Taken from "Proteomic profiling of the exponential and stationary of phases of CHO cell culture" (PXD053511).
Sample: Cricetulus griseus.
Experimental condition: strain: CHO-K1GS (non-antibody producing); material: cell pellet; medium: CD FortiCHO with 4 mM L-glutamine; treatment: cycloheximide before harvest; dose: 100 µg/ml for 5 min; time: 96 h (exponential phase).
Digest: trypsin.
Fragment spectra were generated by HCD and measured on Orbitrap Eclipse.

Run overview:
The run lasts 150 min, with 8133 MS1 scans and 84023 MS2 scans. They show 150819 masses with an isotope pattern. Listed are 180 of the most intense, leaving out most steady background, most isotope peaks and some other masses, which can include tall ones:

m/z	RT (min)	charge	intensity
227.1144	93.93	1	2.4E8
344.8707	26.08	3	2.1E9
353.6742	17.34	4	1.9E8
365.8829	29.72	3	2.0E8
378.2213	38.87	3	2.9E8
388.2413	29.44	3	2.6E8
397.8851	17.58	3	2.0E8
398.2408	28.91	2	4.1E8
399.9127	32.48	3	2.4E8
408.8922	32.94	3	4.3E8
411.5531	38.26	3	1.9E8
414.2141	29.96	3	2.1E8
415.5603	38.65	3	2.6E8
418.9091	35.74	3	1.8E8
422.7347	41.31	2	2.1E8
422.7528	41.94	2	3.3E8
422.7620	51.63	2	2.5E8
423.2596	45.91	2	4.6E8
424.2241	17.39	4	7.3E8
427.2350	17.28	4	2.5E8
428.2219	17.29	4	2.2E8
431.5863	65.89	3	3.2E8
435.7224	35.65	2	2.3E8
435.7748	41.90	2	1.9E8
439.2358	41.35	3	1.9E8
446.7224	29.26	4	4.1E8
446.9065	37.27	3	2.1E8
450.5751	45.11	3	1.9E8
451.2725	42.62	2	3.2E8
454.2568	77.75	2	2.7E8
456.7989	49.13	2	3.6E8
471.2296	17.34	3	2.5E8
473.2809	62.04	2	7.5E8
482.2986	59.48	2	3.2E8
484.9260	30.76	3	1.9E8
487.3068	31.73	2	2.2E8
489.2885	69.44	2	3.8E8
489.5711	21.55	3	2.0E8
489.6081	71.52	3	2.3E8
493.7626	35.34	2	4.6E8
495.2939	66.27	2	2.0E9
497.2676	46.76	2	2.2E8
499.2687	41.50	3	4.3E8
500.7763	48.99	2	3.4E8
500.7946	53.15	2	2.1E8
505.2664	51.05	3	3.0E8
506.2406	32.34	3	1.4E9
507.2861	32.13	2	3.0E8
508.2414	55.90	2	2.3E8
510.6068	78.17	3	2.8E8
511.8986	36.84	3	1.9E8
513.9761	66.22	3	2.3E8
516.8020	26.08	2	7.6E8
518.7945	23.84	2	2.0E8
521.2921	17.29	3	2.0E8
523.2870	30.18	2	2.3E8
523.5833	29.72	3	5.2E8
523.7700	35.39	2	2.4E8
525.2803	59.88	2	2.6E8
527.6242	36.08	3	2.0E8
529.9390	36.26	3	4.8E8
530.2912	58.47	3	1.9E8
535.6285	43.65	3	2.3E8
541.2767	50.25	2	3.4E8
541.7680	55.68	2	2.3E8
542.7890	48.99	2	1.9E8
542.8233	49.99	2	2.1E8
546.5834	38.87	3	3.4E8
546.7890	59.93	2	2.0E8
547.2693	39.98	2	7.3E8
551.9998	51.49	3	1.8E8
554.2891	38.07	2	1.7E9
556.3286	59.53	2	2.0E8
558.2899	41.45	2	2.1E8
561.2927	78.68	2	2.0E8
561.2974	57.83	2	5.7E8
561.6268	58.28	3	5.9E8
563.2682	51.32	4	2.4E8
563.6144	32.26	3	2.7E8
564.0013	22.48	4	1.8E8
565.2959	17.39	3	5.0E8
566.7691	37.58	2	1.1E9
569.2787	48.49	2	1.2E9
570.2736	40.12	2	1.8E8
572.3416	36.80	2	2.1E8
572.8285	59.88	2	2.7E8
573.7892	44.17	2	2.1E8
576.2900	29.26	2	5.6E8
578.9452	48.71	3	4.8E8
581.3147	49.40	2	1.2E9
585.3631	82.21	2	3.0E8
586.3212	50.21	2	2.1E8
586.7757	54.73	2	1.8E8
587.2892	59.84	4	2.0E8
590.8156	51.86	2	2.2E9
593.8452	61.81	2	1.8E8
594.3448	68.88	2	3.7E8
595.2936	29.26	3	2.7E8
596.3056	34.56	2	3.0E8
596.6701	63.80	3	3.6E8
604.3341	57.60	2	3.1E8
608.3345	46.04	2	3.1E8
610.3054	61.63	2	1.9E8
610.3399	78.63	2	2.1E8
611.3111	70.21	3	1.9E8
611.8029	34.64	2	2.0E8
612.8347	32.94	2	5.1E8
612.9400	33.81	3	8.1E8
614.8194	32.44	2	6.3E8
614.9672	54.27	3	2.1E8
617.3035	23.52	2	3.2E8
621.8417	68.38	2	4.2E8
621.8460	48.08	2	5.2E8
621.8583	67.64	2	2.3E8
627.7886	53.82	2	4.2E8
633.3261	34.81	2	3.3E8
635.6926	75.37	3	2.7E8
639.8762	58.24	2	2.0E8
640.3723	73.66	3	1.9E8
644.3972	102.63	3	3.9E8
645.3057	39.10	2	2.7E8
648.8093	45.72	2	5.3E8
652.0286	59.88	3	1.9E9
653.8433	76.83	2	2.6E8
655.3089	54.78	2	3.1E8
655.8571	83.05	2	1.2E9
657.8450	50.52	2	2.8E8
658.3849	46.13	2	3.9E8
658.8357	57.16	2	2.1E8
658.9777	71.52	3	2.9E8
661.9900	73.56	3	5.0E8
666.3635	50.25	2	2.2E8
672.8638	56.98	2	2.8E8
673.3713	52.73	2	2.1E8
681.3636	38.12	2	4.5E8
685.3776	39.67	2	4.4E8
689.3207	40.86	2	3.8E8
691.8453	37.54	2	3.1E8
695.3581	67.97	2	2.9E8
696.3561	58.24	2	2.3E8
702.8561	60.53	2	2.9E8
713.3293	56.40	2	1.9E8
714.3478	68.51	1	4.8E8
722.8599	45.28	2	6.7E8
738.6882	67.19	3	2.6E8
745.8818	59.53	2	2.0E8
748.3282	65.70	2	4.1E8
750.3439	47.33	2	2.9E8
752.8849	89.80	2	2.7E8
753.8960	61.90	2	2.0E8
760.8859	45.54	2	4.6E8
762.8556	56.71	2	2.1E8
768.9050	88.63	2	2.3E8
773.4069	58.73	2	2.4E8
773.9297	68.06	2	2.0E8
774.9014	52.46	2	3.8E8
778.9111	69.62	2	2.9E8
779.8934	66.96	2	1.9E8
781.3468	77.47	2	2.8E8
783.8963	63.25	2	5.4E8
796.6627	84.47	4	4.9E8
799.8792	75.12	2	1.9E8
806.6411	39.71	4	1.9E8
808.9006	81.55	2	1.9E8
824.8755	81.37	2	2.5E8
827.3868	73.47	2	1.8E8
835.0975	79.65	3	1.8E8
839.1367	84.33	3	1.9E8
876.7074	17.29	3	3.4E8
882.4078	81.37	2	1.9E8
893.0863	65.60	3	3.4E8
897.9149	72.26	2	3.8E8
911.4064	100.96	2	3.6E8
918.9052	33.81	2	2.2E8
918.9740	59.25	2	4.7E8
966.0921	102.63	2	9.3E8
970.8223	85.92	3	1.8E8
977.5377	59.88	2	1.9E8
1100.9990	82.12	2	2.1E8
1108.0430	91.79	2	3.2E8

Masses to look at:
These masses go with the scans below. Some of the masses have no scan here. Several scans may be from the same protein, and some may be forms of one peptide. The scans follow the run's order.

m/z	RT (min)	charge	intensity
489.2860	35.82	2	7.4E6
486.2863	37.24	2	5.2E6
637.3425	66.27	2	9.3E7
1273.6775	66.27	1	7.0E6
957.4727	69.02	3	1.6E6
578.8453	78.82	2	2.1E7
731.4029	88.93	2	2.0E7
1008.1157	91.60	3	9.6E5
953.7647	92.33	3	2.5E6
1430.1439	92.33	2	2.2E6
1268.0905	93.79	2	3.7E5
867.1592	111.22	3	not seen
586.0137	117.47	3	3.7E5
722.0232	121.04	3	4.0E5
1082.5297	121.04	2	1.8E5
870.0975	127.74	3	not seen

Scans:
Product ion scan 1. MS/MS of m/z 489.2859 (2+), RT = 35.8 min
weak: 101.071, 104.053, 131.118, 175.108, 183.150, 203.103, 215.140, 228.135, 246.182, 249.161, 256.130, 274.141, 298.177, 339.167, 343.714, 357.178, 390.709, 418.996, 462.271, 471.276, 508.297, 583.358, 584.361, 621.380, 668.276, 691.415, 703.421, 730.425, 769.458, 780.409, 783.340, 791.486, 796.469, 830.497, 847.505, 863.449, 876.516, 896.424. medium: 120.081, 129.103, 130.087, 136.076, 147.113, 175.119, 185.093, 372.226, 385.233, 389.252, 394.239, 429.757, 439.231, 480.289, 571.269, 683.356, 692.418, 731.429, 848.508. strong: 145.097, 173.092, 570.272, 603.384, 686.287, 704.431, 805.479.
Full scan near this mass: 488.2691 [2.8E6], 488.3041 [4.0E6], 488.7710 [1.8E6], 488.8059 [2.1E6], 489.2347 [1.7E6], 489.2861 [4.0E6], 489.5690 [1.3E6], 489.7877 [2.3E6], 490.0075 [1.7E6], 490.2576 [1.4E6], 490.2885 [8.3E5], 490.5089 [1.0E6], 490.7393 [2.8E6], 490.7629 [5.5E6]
Candidates, best first:
1. TATTLTTLR (confidence 99%)
Source protein: Uncharacterized protein LOC118238197 (LOC118238197, A0A9J7K0H3)
Fragment matches:
* 175.119 = y1
* 389.252 = y3
* 603.384 = y5
* 704.431 = y6
* 805.479 = y7
* 876.516 = y8
* 173.092 = b2
* 274.141 = b3
* 372.226 = y3-NH3
* 343.714 = y6-H2O 2+
* 394.239 = y7-H2O 2+
* 429.757 = y8-H2O 2+
* 256.130 = b3-H2O
* 357.178 = b4-H2O
* 145.097 = a2
* 175.108 = internal-TT-CO
* 185.093 = internal-TT-H2O
* 203.103 = internal-TT
* 215.140 = internal-TL
Probable second peptide in the scan: RQNGDDPLMTYR (3+, m/z 489.23): y3 439.231, y4 570.272, y5 683.356, b6 686.287, y6 780.409, b7 783.340, b8 896.424

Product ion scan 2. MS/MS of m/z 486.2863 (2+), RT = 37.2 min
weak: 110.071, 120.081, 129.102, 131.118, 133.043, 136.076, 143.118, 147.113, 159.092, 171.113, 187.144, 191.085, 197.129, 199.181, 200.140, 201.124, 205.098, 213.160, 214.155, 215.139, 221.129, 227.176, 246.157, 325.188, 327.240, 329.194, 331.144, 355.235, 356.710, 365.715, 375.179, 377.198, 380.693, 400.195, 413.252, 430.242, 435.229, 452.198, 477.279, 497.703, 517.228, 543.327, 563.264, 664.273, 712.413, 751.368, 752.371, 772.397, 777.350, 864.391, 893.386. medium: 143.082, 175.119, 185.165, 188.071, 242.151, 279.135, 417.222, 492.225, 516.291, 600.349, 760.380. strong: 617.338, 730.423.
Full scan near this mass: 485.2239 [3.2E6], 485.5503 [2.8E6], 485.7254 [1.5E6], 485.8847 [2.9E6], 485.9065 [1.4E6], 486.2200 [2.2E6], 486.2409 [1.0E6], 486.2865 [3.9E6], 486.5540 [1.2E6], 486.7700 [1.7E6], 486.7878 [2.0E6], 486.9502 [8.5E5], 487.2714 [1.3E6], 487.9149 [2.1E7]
Candidates, best first:
1. AGILTVNQR (confidence 99%)
Source protein: Uncharacterized protein LOC118238197 (LOC118238197, A0A9J7K0H3)
Fragment matches:
* 175.119 = y1
* 417.222 = y3
* 516.291 = y4
* 617.338 = y5
* 730.423 = y6
* 365.715 = y6 2+
* 242.151 = b3
* 355.235 = b4
* 400.195 = y3-NH3
* 712.413 = y6-H2O
* 356.710 = y6-H2O 2+
* 413.252 = y7-H2O 2+
* 214.155 = a3
* 327.240 = a4
* 477.279 = prec-H2O 2+
* 143.118 = internal-GI-CO
* 171.113 = internal-GI
* 187.144 = internal-LT-CO
* 197.129 = internal-LT-H2O
* 199.181 = internal-IL-CO
* 201.124 = internal-TV
* 215.139 = internal-LT
* 227.176 = internal-IL

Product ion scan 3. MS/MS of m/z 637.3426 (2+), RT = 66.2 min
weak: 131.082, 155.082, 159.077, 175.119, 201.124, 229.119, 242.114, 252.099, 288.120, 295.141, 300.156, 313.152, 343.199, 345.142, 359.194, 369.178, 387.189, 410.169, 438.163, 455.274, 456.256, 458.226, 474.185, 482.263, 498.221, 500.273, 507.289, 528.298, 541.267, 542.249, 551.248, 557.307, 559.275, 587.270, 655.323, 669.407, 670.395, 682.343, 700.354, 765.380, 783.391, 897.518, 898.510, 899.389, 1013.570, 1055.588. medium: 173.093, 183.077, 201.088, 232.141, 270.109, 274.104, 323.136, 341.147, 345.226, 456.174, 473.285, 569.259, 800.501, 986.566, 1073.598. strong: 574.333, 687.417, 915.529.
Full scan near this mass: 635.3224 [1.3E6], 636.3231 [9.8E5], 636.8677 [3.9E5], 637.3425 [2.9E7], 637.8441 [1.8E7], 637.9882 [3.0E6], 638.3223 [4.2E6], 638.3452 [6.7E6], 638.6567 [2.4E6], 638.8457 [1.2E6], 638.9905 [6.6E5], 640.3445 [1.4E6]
Candidates, best first:
1. EASADLLTQIGR (confidence 99%)
Source protein: Transmembrane protein 109 (Tmem109, G3IE05)
Fragment matches:
* 175.119 = y1
* 232.141 = y2
* 345.226 = y3
* 473.285 = y4
* 574.333 = y5
* 687.417 = y6
* 800.501 = y7
* 915.529 = y8
* 986.566 = y9
* 1073.598 = y10
* 201.088 = b2
* 288.120 = b3
* 474.185 = b5
* 587.270 = b6
* 700.354 = b7
* 455.274 = y4-H2O
* 456.256 = y4-NH3
* 557.307 = y5-NH3
* 669.407 = y6-H2O
* 670.395 = y6-NH3
* 897.518 = y8-H2O
* 898.510 = y8-NH3
* 1055.588 = y10-H2O
* 528.298 = y10-H2O 2+
* 183.077 = b2-H2O
* 270.109 = b3-H2O
* 341.147 = b4-H2O
* 456.174 = b5-H2O
* 569.259 = b6-H2O
* 682.343 = b7-H2O
* 783.391 = b8-H2O
* 173.093 = a2
* 559.275 = a6
* 131.082 = internal-AS-CO
* 159.077 = internal-AS
* 201.124 = internal-DL-CO
* 229.119 = internal-DL
* 274.104 = internal-SAD
* 300.156 = internal-ADL
* 343.199 = internal-LTQ
* 345.142 = internal-ASAD
* 387.189 = internal-SADL

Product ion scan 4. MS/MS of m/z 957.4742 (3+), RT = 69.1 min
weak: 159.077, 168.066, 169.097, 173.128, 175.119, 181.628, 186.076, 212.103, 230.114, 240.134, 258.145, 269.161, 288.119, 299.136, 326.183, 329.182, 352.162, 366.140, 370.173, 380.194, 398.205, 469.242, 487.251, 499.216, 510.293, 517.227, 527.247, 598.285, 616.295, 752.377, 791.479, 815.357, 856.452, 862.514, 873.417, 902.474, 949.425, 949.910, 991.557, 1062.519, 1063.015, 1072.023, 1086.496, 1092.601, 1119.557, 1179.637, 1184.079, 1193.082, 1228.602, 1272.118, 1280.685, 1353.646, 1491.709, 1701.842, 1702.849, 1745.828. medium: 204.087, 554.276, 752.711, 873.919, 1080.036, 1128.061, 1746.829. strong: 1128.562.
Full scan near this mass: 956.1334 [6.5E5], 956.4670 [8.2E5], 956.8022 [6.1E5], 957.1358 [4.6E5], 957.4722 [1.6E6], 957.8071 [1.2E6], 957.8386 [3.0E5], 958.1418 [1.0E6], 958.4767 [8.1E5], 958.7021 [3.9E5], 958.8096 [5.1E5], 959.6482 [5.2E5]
Candidates, best first:
1. VSAASAEPPTTLPGTHPGLSETTNPMGHL (confidence 90%)
Source protein: Transcription factor 12 (Tcf12, G3GRL5)
Fragment matches:
* 269.161 = y2
* 326.183 = y3
* 554.276 = y5
* 1086.496 = y10
* 1353.646 = y13
* 1745.828 = y17
* 873.417 = y17 2+
* 1128.061 = y22 2+
* 258.145 = b3
* 329.182 = b4
* 487.251 = b6
* 616.295 = b7
* 1119.557 = y22-NH3 2+
* 1184.079 = y23-NH3 2+
* 169.097 = b2-H2O
* 240.134 = b3-H2O
* 398.205 = b5-H2O
* 469.242 = b6-H2O
* 598.285 = b7-H2O
* 212.103 = internal-SAA-H2O
* 230.114 = internal-SAA
* 288.119 = internal-SAE
* 510.293 = internal-PPTTL
* 1746.829 = y17 M+1

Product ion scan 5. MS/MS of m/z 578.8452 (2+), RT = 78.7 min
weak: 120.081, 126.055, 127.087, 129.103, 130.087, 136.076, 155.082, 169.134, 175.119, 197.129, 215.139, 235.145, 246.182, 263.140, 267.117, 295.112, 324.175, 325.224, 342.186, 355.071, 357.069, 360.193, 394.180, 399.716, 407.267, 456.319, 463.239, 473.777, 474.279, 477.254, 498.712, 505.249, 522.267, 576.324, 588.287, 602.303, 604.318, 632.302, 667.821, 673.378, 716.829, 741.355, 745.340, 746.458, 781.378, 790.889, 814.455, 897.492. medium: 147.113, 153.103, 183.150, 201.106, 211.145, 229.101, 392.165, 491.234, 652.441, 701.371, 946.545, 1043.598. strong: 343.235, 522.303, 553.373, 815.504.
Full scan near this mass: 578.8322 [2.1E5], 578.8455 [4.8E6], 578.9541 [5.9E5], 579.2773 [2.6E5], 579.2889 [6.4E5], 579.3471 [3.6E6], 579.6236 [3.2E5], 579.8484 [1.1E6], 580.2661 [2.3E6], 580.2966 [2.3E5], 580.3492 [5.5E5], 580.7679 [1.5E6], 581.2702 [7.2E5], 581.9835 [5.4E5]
Candidates, best first:
1. IPMYVPIPVK (confidence 99%)
Source protein: Uncharacterized protein LOC118238197 (LOC118238197, A0A9J7K0H3)
Fragment matches:
* 147.113 = y1
* 246.182 = y2
* 343.235 = y3
* 456.319 = y4
* 553.373 = y5
* 652.441 = y6
* 815.504 = y7
* 946.545 = y8
* 473.777 = y8 2+
* 1043.598 = y9
* 522.303 = y9 2+
* 211.145 = b2
* 342.186 = b3
* 505.249 = b4
* 604.318 = b5
* 701.371 = b6
* 814.455 = b7
* 129.103 = y1-H2O
* 130.087 = y1-NH3
* 325.224 = y3-H2O
* 324.175 = b3-H2O
* 183.150 = a2
* 477.254 = a4
* 576.324 = a5
* 673.378 = a6
* 169.134 = internal-VP-CO
* 197.129 = internal-VP
* 201.106 = internal-PM-CO
* 229.101 = internal-PM
* 235.145 = internal-YV-CO
* 263.140 = internal-YV
* 267.117 = internal-MY-CO
* 295.112 = internal-MY
* 360.193 = internal-YVP
* 392.165 = internal-PMY
* 394.180 = internal-MYV
* 407.267 = internal-VPIP
* 491.234 = internal-PMYV
* 588.287 = internal-PMYVP
* 136.076 = immonium Y
* 474.279 = y8 2+ M+1

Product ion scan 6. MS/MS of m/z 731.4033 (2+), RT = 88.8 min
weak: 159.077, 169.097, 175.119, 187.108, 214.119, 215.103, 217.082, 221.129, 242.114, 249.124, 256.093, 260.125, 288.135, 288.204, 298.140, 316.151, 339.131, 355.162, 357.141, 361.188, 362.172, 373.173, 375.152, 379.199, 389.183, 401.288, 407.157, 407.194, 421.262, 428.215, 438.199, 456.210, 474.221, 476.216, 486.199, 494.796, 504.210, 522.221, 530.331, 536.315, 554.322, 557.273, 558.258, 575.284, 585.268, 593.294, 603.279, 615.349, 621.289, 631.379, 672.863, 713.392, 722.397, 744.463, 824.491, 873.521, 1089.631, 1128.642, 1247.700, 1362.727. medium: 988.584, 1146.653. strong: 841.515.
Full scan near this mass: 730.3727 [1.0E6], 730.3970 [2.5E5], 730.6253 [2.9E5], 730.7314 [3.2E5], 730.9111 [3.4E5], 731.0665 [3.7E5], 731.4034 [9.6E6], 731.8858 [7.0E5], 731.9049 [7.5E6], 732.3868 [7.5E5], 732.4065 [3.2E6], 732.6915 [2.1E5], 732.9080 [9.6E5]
Candidates, best first:
1. VDTGTFPITEIIR (confidence 99%)
Source protein: Uncharacterized protein LOC118238197 (LOC118238197, A0A9J7K0H3)
Fragment matches:
* 175.119 = y1
* 288.204 = y2
* 401.288 = y3
* 530.331 = y4
* 631.379 = y5
* 744.463 = y6
* 841.515 = y7
* 421.262 = y7 2+
* 988.584 = y8
* 494.796 = y8 2+
* 1089.631 = y9
* 1146.653 = y10
* 1247.700 = y11
* 1362.727 = y12
* 215.103 = b2
* 316.151 = b3
* 373.173 = b4
* 474.221 = b5
* 621.289 = b6
* 824.491 = y7-NH3
* 536.315 = y9-H2O 2+
* 1128.642 = y10-H2O
* 615.349 = y11-H2O 2+
* 672.863 = y12-H2O 2+
* 298.140 = b3-H2O
* 355.162 = b4-H2O
* 456.210 = b5-H2O
* 603.279 = b6-H2O
* 187.108 = a2
* 593.294 = a6
* 722.397 = prec-H2O 2+
* 159.077 = internal-TG
* 217.082 = internal-DT
* 221.129 = internal-TF-CO
* 242.114 = internal-TGT-H2O
* 249.124 = internal-TF
* 260.125 = internal-TGT
* 375.152 = internal-DTGT
* 407.194 = internal-TGTF
* 554.322 = internal-PITEI

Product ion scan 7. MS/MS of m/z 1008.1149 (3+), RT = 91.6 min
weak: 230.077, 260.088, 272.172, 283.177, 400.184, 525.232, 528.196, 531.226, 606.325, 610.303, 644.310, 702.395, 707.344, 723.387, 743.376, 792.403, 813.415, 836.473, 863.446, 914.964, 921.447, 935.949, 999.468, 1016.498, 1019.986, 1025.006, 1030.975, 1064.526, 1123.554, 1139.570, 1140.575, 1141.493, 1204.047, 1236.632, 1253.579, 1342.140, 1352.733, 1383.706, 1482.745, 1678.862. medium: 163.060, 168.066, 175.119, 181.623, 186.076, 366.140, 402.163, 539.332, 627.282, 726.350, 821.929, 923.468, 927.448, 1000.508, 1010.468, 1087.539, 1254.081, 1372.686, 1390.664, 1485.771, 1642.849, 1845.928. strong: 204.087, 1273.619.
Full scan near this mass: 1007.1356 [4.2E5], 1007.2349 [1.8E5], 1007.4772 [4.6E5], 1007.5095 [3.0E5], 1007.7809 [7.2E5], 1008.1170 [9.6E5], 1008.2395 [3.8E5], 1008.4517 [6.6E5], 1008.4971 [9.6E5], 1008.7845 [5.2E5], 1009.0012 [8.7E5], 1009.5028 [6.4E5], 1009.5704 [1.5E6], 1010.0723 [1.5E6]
Candidates, best first:
1. APFFFLLSN[Glycan:HexNAc2Hex6]ATDATK isolated at M+1 (confidence 90%)
Source protein: Uncharacterized protein LOC118238197 (LOC118238197, A0A9J7K0H3)
Fragment matches:
* 610.303 = b5
* 723.387 = b6
* 836.473 = b7
* 168.066 = HexNAc-2H2O
* 186.076 = HexNAc-H2O
* 204.087 = HexNAc
* 366.140 = HexHexNAc
* 528.196 = Hex2HexNAc
* 821.929 = Y0 2+
* 923.468 = Y1 2+
* 1025.006 = Y2 2+
* 1642.849 = Y0
* 1845.928 = Y1
* 402.163 = internal-NATD

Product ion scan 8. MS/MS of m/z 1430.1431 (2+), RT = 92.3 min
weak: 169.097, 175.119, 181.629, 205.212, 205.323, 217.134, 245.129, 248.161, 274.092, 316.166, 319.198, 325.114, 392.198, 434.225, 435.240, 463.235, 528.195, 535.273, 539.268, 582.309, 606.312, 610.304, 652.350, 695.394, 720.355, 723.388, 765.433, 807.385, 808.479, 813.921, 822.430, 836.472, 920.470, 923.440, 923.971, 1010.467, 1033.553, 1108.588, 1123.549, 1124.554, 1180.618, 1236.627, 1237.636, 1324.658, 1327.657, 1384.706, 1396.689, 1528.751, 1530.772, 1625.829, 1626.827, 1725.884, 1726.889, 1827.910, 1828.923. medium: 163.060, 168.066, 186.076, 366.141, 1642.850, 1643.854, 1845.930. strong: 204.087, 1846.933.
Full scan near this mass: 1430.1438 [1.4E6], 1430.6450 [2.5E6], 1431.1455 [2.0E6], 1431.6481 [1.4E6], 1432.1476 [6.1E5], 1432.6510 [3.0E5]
Candidates, best first:
1. APFFFLLSN[Glycan:HexNAc2Hex5]ATDATK (confidence 90%)
Source protein: Uncharacterized protein LOC118238197 (LOC118238197, A0A9J7K0H3)
Fragment matches:
* 248.161 = y2
* 319.198 = y3
* 434.225 = y4
* 535.273 = y5
* 606.312 = y6
* 720.355 = y7
* 807.385 = y8
* 920.470 = y9
* 1033.553 = y10
* 1180.618 = y11
* 169.097 = b2
* 316.166 = b3
* 463.235 = b4
* 610.304 = b5
* 723.388 = b6
* 836.472 = b7
* 1108.588 = b10
* 1324.658 = b12
* 435.240 = a4
* 582.309 = a5
* 695.394 = a6
* 808.479 = a7
* 168.066 = HexNAc-2H2O
* 186.076 = HexNAc-H2O
* 204.087 = HexNAc
* 366.141 = HexHexNAc
* 528.195 = Hex2HexNAc
* 1642.850 = Y0
* 1845.930 = Y1
* 217.134 = internal-PF-CO
* 245.129 = internal-PF
* 392.198 = internal-PFF
* 539.268 = internal-PFFF
* 652.350 = internal-PFFFL
* 765.433 = internal-PFFFLL
* 1643.854 = Y0 M+1

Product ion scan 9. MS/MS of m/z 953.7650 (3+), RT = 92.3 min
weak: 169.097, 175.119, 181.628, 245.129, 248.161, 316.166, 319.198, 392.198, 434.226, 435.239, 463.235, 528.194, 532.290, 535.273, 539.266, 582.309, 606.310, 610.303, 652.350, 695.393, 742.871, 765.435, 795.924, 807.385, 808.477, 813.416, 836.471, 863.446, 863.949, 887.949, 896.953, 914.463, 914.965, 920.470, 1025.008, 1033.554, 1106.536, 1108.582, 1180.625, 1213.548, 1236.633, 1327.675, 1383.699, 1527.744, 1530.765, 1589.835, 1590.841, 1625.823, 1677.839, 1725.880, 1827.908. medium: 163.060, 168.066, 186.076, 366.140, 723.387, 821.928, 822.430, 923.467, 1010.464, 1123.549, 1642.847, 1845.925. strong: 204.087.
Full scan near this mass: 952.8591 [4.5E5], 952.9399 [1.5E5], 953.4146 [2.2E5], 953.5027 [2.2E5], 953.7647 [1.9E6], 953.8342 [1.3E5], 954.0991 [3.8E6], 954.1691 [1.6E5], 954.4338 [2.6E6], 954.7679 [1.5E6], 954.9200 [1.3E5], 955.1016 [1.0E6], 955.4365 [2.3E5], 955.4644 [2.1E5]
Candidates, best first:
1. APFFFLLSN[Glycan:HexNAc2Hex5]ATDATK (confidence 90%)
Source protein: Uncharacterized protein LOC118238197 (LOC118238197, A0A9J7K0H3)
Fragment matches:
* 248.161 = y2
* 319.198 = y3
* 434.226 = y4
* 535.273 = y5
* 606.310 = y6
* 807.385 = y8
* 920.470 = y9
* 1033.554 = y10
* 1180.625 = y11
* 169.097 = b2
* 316.166 = b3
* 463.235 = b4
* 610.303 = b5
* 723.387 = b6
* 836.471 = b7
* 1108.582 = b10
* 435.239 = a4
* 582.309 = a5
* 695.393 = a6
* 808.477 = a7
* 168.066 = HexNAc-2H2O
* 186.076 = HexNAc-H2O
* 204.087 = HexNAc
* 366.140 = HexHexNAc
* 528.194 = Hex2HexNAc
* 821.928 = Y0 2+
* 923.467 = Y1 2+
* 1025.008 = Y2 2+
* 1642.847 = Y0
* 1845.925 = Y1
* 245.129 = internal-PF
* 392.198 = internal-PFF
* 539.266 = internal-PFFF
* 652.350 = internal-PFFFL
* 765.435 = internal-PFFFLL
* 822.430 = Y0 2+ M+1

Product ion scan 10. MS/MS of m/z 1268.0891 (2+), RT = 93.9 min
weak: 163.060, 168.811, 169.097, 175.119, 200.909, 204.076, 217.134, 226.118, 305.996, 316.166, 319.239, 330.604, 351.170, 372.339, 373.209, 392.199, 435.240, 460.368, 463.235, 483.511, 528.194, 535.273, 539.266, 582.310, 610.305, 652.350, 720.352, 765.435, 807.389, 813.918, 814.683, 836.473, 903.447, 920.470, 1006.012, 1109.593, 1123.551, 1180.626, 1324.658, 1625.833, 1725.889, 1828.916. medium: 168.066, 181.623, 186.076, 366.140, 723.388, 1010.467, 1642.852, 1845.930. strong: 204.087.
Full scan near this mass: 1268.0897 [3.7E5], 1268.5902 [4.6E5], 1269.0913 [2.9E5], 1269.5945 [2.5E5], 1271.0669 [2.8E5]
Candidates, best first:
1. APFFFLLSN[Glycan:HexNAc2Hex3]ATDATK (confidence 90%)
Source protein: Uncharacterized protein LOC118238197 (LOC118238197, A0A9J7K0H3)
Fragment matches:
* 535.273 = y5
* 720.352 = y7
* 807.389 = y8
* 920.470 = y9
* 1180.626 = y11
* 169.097 = b2
* 316.166 = b3
* 463.235 = b4
* 610.305 = b5
* 723.388 = b6
* 836.473 = b7
* 1324.658 = b12
* 903.447 = y9-NH3
* 435.240 = a4
* 582.310 = a5
* 168.066 = HexNAc-2H2O
* 186.076 = HexNAc-H2O
* 204.087 = HexNAc
* 366.140 = HexHexNAc
* 528.194 = Hex2HexNAc
* 1642.852 = Y0
* 1845.930 = Y1
* 392.199 = internal-PFF
* 539.266 = internal-PFFF
* 652.350 = internal-PFFFL
* 765.435 = internal-PFFFLL

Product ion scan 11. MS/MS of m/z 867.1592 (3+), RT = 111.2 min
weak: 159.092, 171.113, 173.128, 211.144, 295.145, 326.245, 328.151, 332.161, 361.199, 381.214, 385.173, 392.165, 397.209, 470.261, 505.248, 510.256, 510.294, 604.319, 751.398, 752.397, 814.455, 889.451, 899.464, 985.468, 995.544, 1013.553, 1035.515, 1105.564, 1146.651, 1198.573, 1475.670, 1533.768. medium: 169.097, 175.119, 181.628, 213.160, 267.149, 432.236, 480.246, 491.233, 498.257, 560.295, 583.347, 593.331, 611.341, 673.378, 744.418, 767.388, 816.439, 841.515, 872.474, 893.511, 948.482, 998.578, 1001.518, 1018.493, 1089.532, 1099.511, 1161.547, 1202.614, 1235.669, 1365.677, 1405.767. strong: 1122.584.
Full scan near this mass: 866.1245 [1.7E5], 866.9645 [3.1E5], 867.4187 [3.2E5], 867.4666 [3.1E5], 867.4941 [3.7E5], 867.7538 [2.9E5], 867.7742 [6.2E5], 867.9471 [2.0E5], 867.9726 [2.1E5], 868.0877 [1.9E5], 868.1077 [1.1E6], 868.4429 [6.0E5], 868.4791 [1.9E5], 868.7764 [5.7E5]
Relative to scan 6, this peptide measures about 1137.66 Da heavier. The peaks in common include that scan's y1, y7 and y10.
Candidates, best first:
1. IPMYVPIPVKVDTGTFPITEIIR (confidence 90%)
Source protein: Uncharacterized protein LOC118238197 (LOC118238197, A0A9J7K0H3)
Fragment matches:
* 175.119 = y1
* 841.515 = y7
* 1146.651 = y10
* 893.511 = y16 2+
* 998.578 = y18 2+
* 211.144 = b2
* 505.248 = b4
* 604.319 = b5
* 814.455 = b7
Probable second peptide in the scan: VLILDEATSALDAQC[Carbamidomethyl]EQALQAWR (3+, m/z 867.77): b2 213.160, b3 326.245, y2 361.199, y3 432.236, y4 560.295, y5 673.378, y6 744.418, y7 872.474, y8 1001.518, b10 1013.553, y9 1161.547, y12 1475.670

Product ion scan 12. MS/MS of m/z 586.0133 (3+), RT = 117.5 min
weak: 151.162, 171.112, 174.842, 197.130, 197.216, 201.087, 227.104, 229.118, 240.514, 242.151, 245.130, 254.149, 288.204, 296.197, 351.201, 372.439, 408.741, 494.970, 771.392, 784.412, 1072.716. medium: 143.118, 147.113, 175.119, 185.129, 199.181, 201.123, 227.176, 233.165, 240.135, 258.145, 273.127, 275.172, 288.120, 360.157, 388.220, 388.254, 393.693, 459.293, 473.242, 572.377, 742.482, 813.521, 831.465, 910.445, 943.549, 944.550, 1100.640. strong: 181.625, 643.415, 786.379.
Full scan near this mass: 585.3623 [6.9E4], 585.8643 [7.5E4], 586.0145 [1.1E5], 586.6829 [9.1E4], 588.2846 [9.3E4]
Candidates, best first:
1. GSLLTALSAEAVALALQK (confidence 99%)
Source protein: Centrosomal protein 250 (Cep250, A0A8C2LV75)
Fragment matches:
* 147.113 = y1
* 275.172 = y2
* 388.254 = y3
* 459.293 = y4
* 572.377 = y5
* 643.415 = y6
* 742.482 = y7
* 813.521 = y8
* 1100.640 = y11
* 258.145 = b3
* 240.135 = b3-H2O
* 242.151 = internal-AVA
* 288.120 = internal-SAE

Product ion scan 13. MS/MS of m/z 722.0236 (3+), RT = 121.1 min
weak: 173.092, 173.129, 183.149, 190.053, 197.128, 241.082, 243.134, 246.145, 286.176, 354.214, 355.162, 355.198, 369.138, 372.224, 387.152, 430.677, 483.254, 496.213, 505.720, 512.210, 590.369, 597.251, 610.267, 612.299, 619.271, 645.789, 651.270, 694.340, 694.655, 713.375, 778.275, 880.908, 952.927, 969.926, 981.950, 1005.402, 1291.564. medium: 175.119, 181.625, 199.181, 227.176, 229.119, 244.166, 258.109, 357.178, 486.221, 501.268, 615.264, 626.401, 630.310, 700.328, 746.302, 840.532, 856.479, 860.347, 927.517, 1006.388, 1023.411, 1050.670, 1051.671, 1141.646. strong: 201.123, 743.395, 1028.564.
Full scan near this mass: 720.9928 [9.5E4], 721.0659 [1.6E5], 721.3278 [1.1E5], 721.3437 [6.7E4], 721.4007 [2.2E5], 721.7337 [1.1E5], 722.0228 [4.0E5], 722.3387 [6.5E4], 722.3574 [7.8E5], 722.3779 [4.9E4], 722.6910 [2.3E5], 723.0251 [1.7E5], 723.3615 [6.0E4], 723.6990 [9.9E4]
Candidates, best first:
1. DLQEEMNYITAIIEEQPK (confidence 99%)
Source protein: Protein farnesyltransferase/geranylgeranyltransferase type-1 subunit alpha (Fnta, A0A8C2MAW8)
Fragment matches:
* 244.166 = y2
* 372.224 = y3
* 501.268 = y4
* 630.310 = y5
* 743.395 = y6
* 856.479 = y7
* 927.517 = y8
* 1028.564 = y9
* 1141.646 = y10
* 229.119 = b2
* 357.178 = b3
* 486.221 = b4
* 615.264 = b5
* 746.302 = b6
* 860.347 = b7
* 1023.411 = b8
* 354.214 = y3-H2O
* 355.198 = y3-NH3
* 483.254 = y4-H2O
* 612.299 = y5-H2O
* 597.251 = b5-H2O
* 1005.402 = b8-H2O
* 1006.388 = b8-NH3
* 1291.564 = b11-NH3
* 201.123 = a2
* 173.092 = internal-TA
* 199.181 = internal-II-CO
* 227.176 = internal-II
* 243.134 = internal-IE
* 258.109 = internal-QE
* 286.176 = internal-ITA
* 355.162 = internal-EQP
* 369.138 = internal-QEE-H2O
* 387.152 = internal-QEE

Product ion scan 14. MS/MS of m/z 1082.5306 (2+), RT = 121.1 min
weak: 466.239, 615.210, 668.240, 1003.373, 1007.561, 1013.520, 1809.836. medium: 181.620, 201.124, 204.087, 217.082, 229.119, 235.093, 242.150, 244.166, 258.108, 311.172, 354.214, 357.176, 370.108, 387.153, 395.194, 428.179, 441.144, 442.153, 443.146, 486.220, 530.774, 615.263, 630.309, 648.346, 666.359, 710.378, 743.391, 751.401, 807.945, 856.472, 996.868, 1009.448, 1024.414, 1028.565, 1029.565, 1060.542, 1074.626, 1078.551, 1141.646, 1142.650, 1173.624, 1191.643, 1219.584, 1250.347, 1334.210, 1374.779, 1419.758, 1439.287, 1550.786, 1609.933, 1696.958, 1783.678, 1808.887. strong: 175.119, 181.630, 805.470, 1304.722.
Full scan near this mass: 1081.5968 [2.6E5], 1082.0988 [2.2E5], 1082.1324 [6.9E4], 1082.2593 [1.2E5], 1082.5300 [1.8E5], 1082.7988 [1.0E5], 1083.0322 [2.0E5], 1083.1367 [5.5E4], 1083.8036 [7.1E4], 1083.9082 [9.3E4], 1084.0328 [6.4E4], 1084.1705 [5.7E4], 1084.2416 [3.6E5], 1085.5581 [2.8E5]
Same neutral mass as scan 13, in a different charge state and at about the same time. Shared peaks include scan 13's b4, b5, y2, y5, y6, y7, y9 and y10.
Candidates, best first:
1. DLQEEMNYITAIIEEQPK (confidence 99%)
Source protein: Protein farnesyltransferase/geranylgeranyltransferase type-1 subunit alpha (Fnta, A0A8C2MAW8)
Fragment matches:
* 244.166 = y2
* 630.309 = y5
* 743.391 = y6
* 856.472 = y7
* 1028.565 = y9
* 1141.646 = y10
* 1304.722 = y11
* 229.119 = b2
* 357.176 = b3
* 486.220 = b4
* 615.263 = b5
* 354.214 = y3-H2O
* 201.124 = a2
* 387.153 = internal-QEE
* 1029.565 = y9 M+1
* 1142.650 = y10 M+1

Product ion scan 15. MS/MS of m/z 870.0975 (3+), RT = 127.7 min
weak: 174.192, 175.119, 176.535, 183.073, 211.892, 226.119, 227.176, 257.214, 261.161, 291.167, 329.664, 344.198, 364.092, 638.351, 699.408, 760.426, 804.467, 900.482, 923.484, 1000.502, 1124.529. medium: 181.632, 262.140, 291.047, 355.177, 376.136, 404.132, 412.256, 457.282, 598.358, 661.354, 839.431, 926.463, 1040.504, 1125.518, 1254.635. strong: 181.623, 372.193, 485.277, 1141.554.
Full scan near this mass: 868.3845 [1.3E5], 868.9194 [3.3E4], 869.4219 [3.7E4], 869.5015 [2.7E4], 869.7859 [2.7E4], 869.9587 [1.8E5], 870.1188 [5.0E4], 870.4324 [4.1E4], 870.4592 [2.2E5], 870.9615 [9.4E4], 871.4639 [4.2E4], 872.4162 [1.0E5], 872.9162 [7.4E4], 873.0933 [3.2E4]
Candidates, best first: no peptide assigned

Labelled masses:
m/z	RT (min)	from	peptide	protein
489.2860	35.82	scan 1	TATTLTTLR	Uncharacterized protein LOC118238197 (A0A9J7K0H3)
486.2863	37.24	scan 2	AGILTVNQR	Uncharacterized protein LOC118238197 (A0A9J7K0H3)
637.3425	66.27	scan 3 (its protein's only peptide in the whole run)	EASADLLTQIGR	Tmem109 (rests on one peptide)
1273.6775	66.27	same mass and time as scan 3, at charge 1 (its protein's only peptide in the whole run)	EASADLLTQIGR	Tmem109 (rests on one peptide)
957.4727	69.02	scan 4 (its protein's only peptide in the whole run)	VSAASAEPPTTLPGTHPGLSETTNPMGHL	Tcf12 (rests on one peptide)
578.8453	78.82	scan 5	IPMYVPIPVK	Uncharacterized protein LOC118238197 (A0A9J7K0H3)
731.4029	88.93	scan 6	VDTGTFPITEIIR	Uncharacterized protein LOC118238197 (A0A9J7K0H3)
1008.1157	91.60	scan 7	APFFFLLSN[Glycan:HexNAc2Hex6]ATDATK isolated at M+1	Uncharacterized protein LOC118238197 (A0A9J7K0H3)
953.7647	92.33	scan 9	APFFFLLSN[Glycan:HexNAc2Hex5]ATDATK	Uncharacterized protein LOC118238197 (A0A9J7K0H3)
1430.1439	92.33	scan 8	APFFFLLSN[Glycan:HexNAc2Hex5]ATDATK	Uncharacterized protein LOC118238197 (A0A9J7K0H3)
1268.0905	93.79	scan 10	APFFFLLSN[Glycan:HexNAc2Hex3]ATDATK	Uncharacterized protein LOC118238197 (A0A9J7K0H3)
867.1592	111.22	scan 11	IPMYVPIPVKVDTGTFPITEIIR	Uncharacterized protein LOC118238197 (A0A9J7K0H3)
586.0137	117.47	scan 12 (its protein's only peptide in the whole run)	GSLLTALSAEAVALALQK	Cep250 (rests on one peptide)
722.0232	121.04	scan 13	DLQEEMNYITAIIEEQPK	Fnta
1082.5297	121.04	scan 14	DLQEEMNYITAIIEEQPK	Fnta
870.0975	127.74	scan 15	unlabelled	-

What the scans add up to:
- Scans 1, 2, 5, 6, 7, 8, 9, 10 and 11: 6 peptides of Uncharacterized protein LOC118238197 (LOC118238197, A0A9J7K0H3). These scans cover residues 295-309, 339-361, 407-415 and 423-431 of its 583 residues.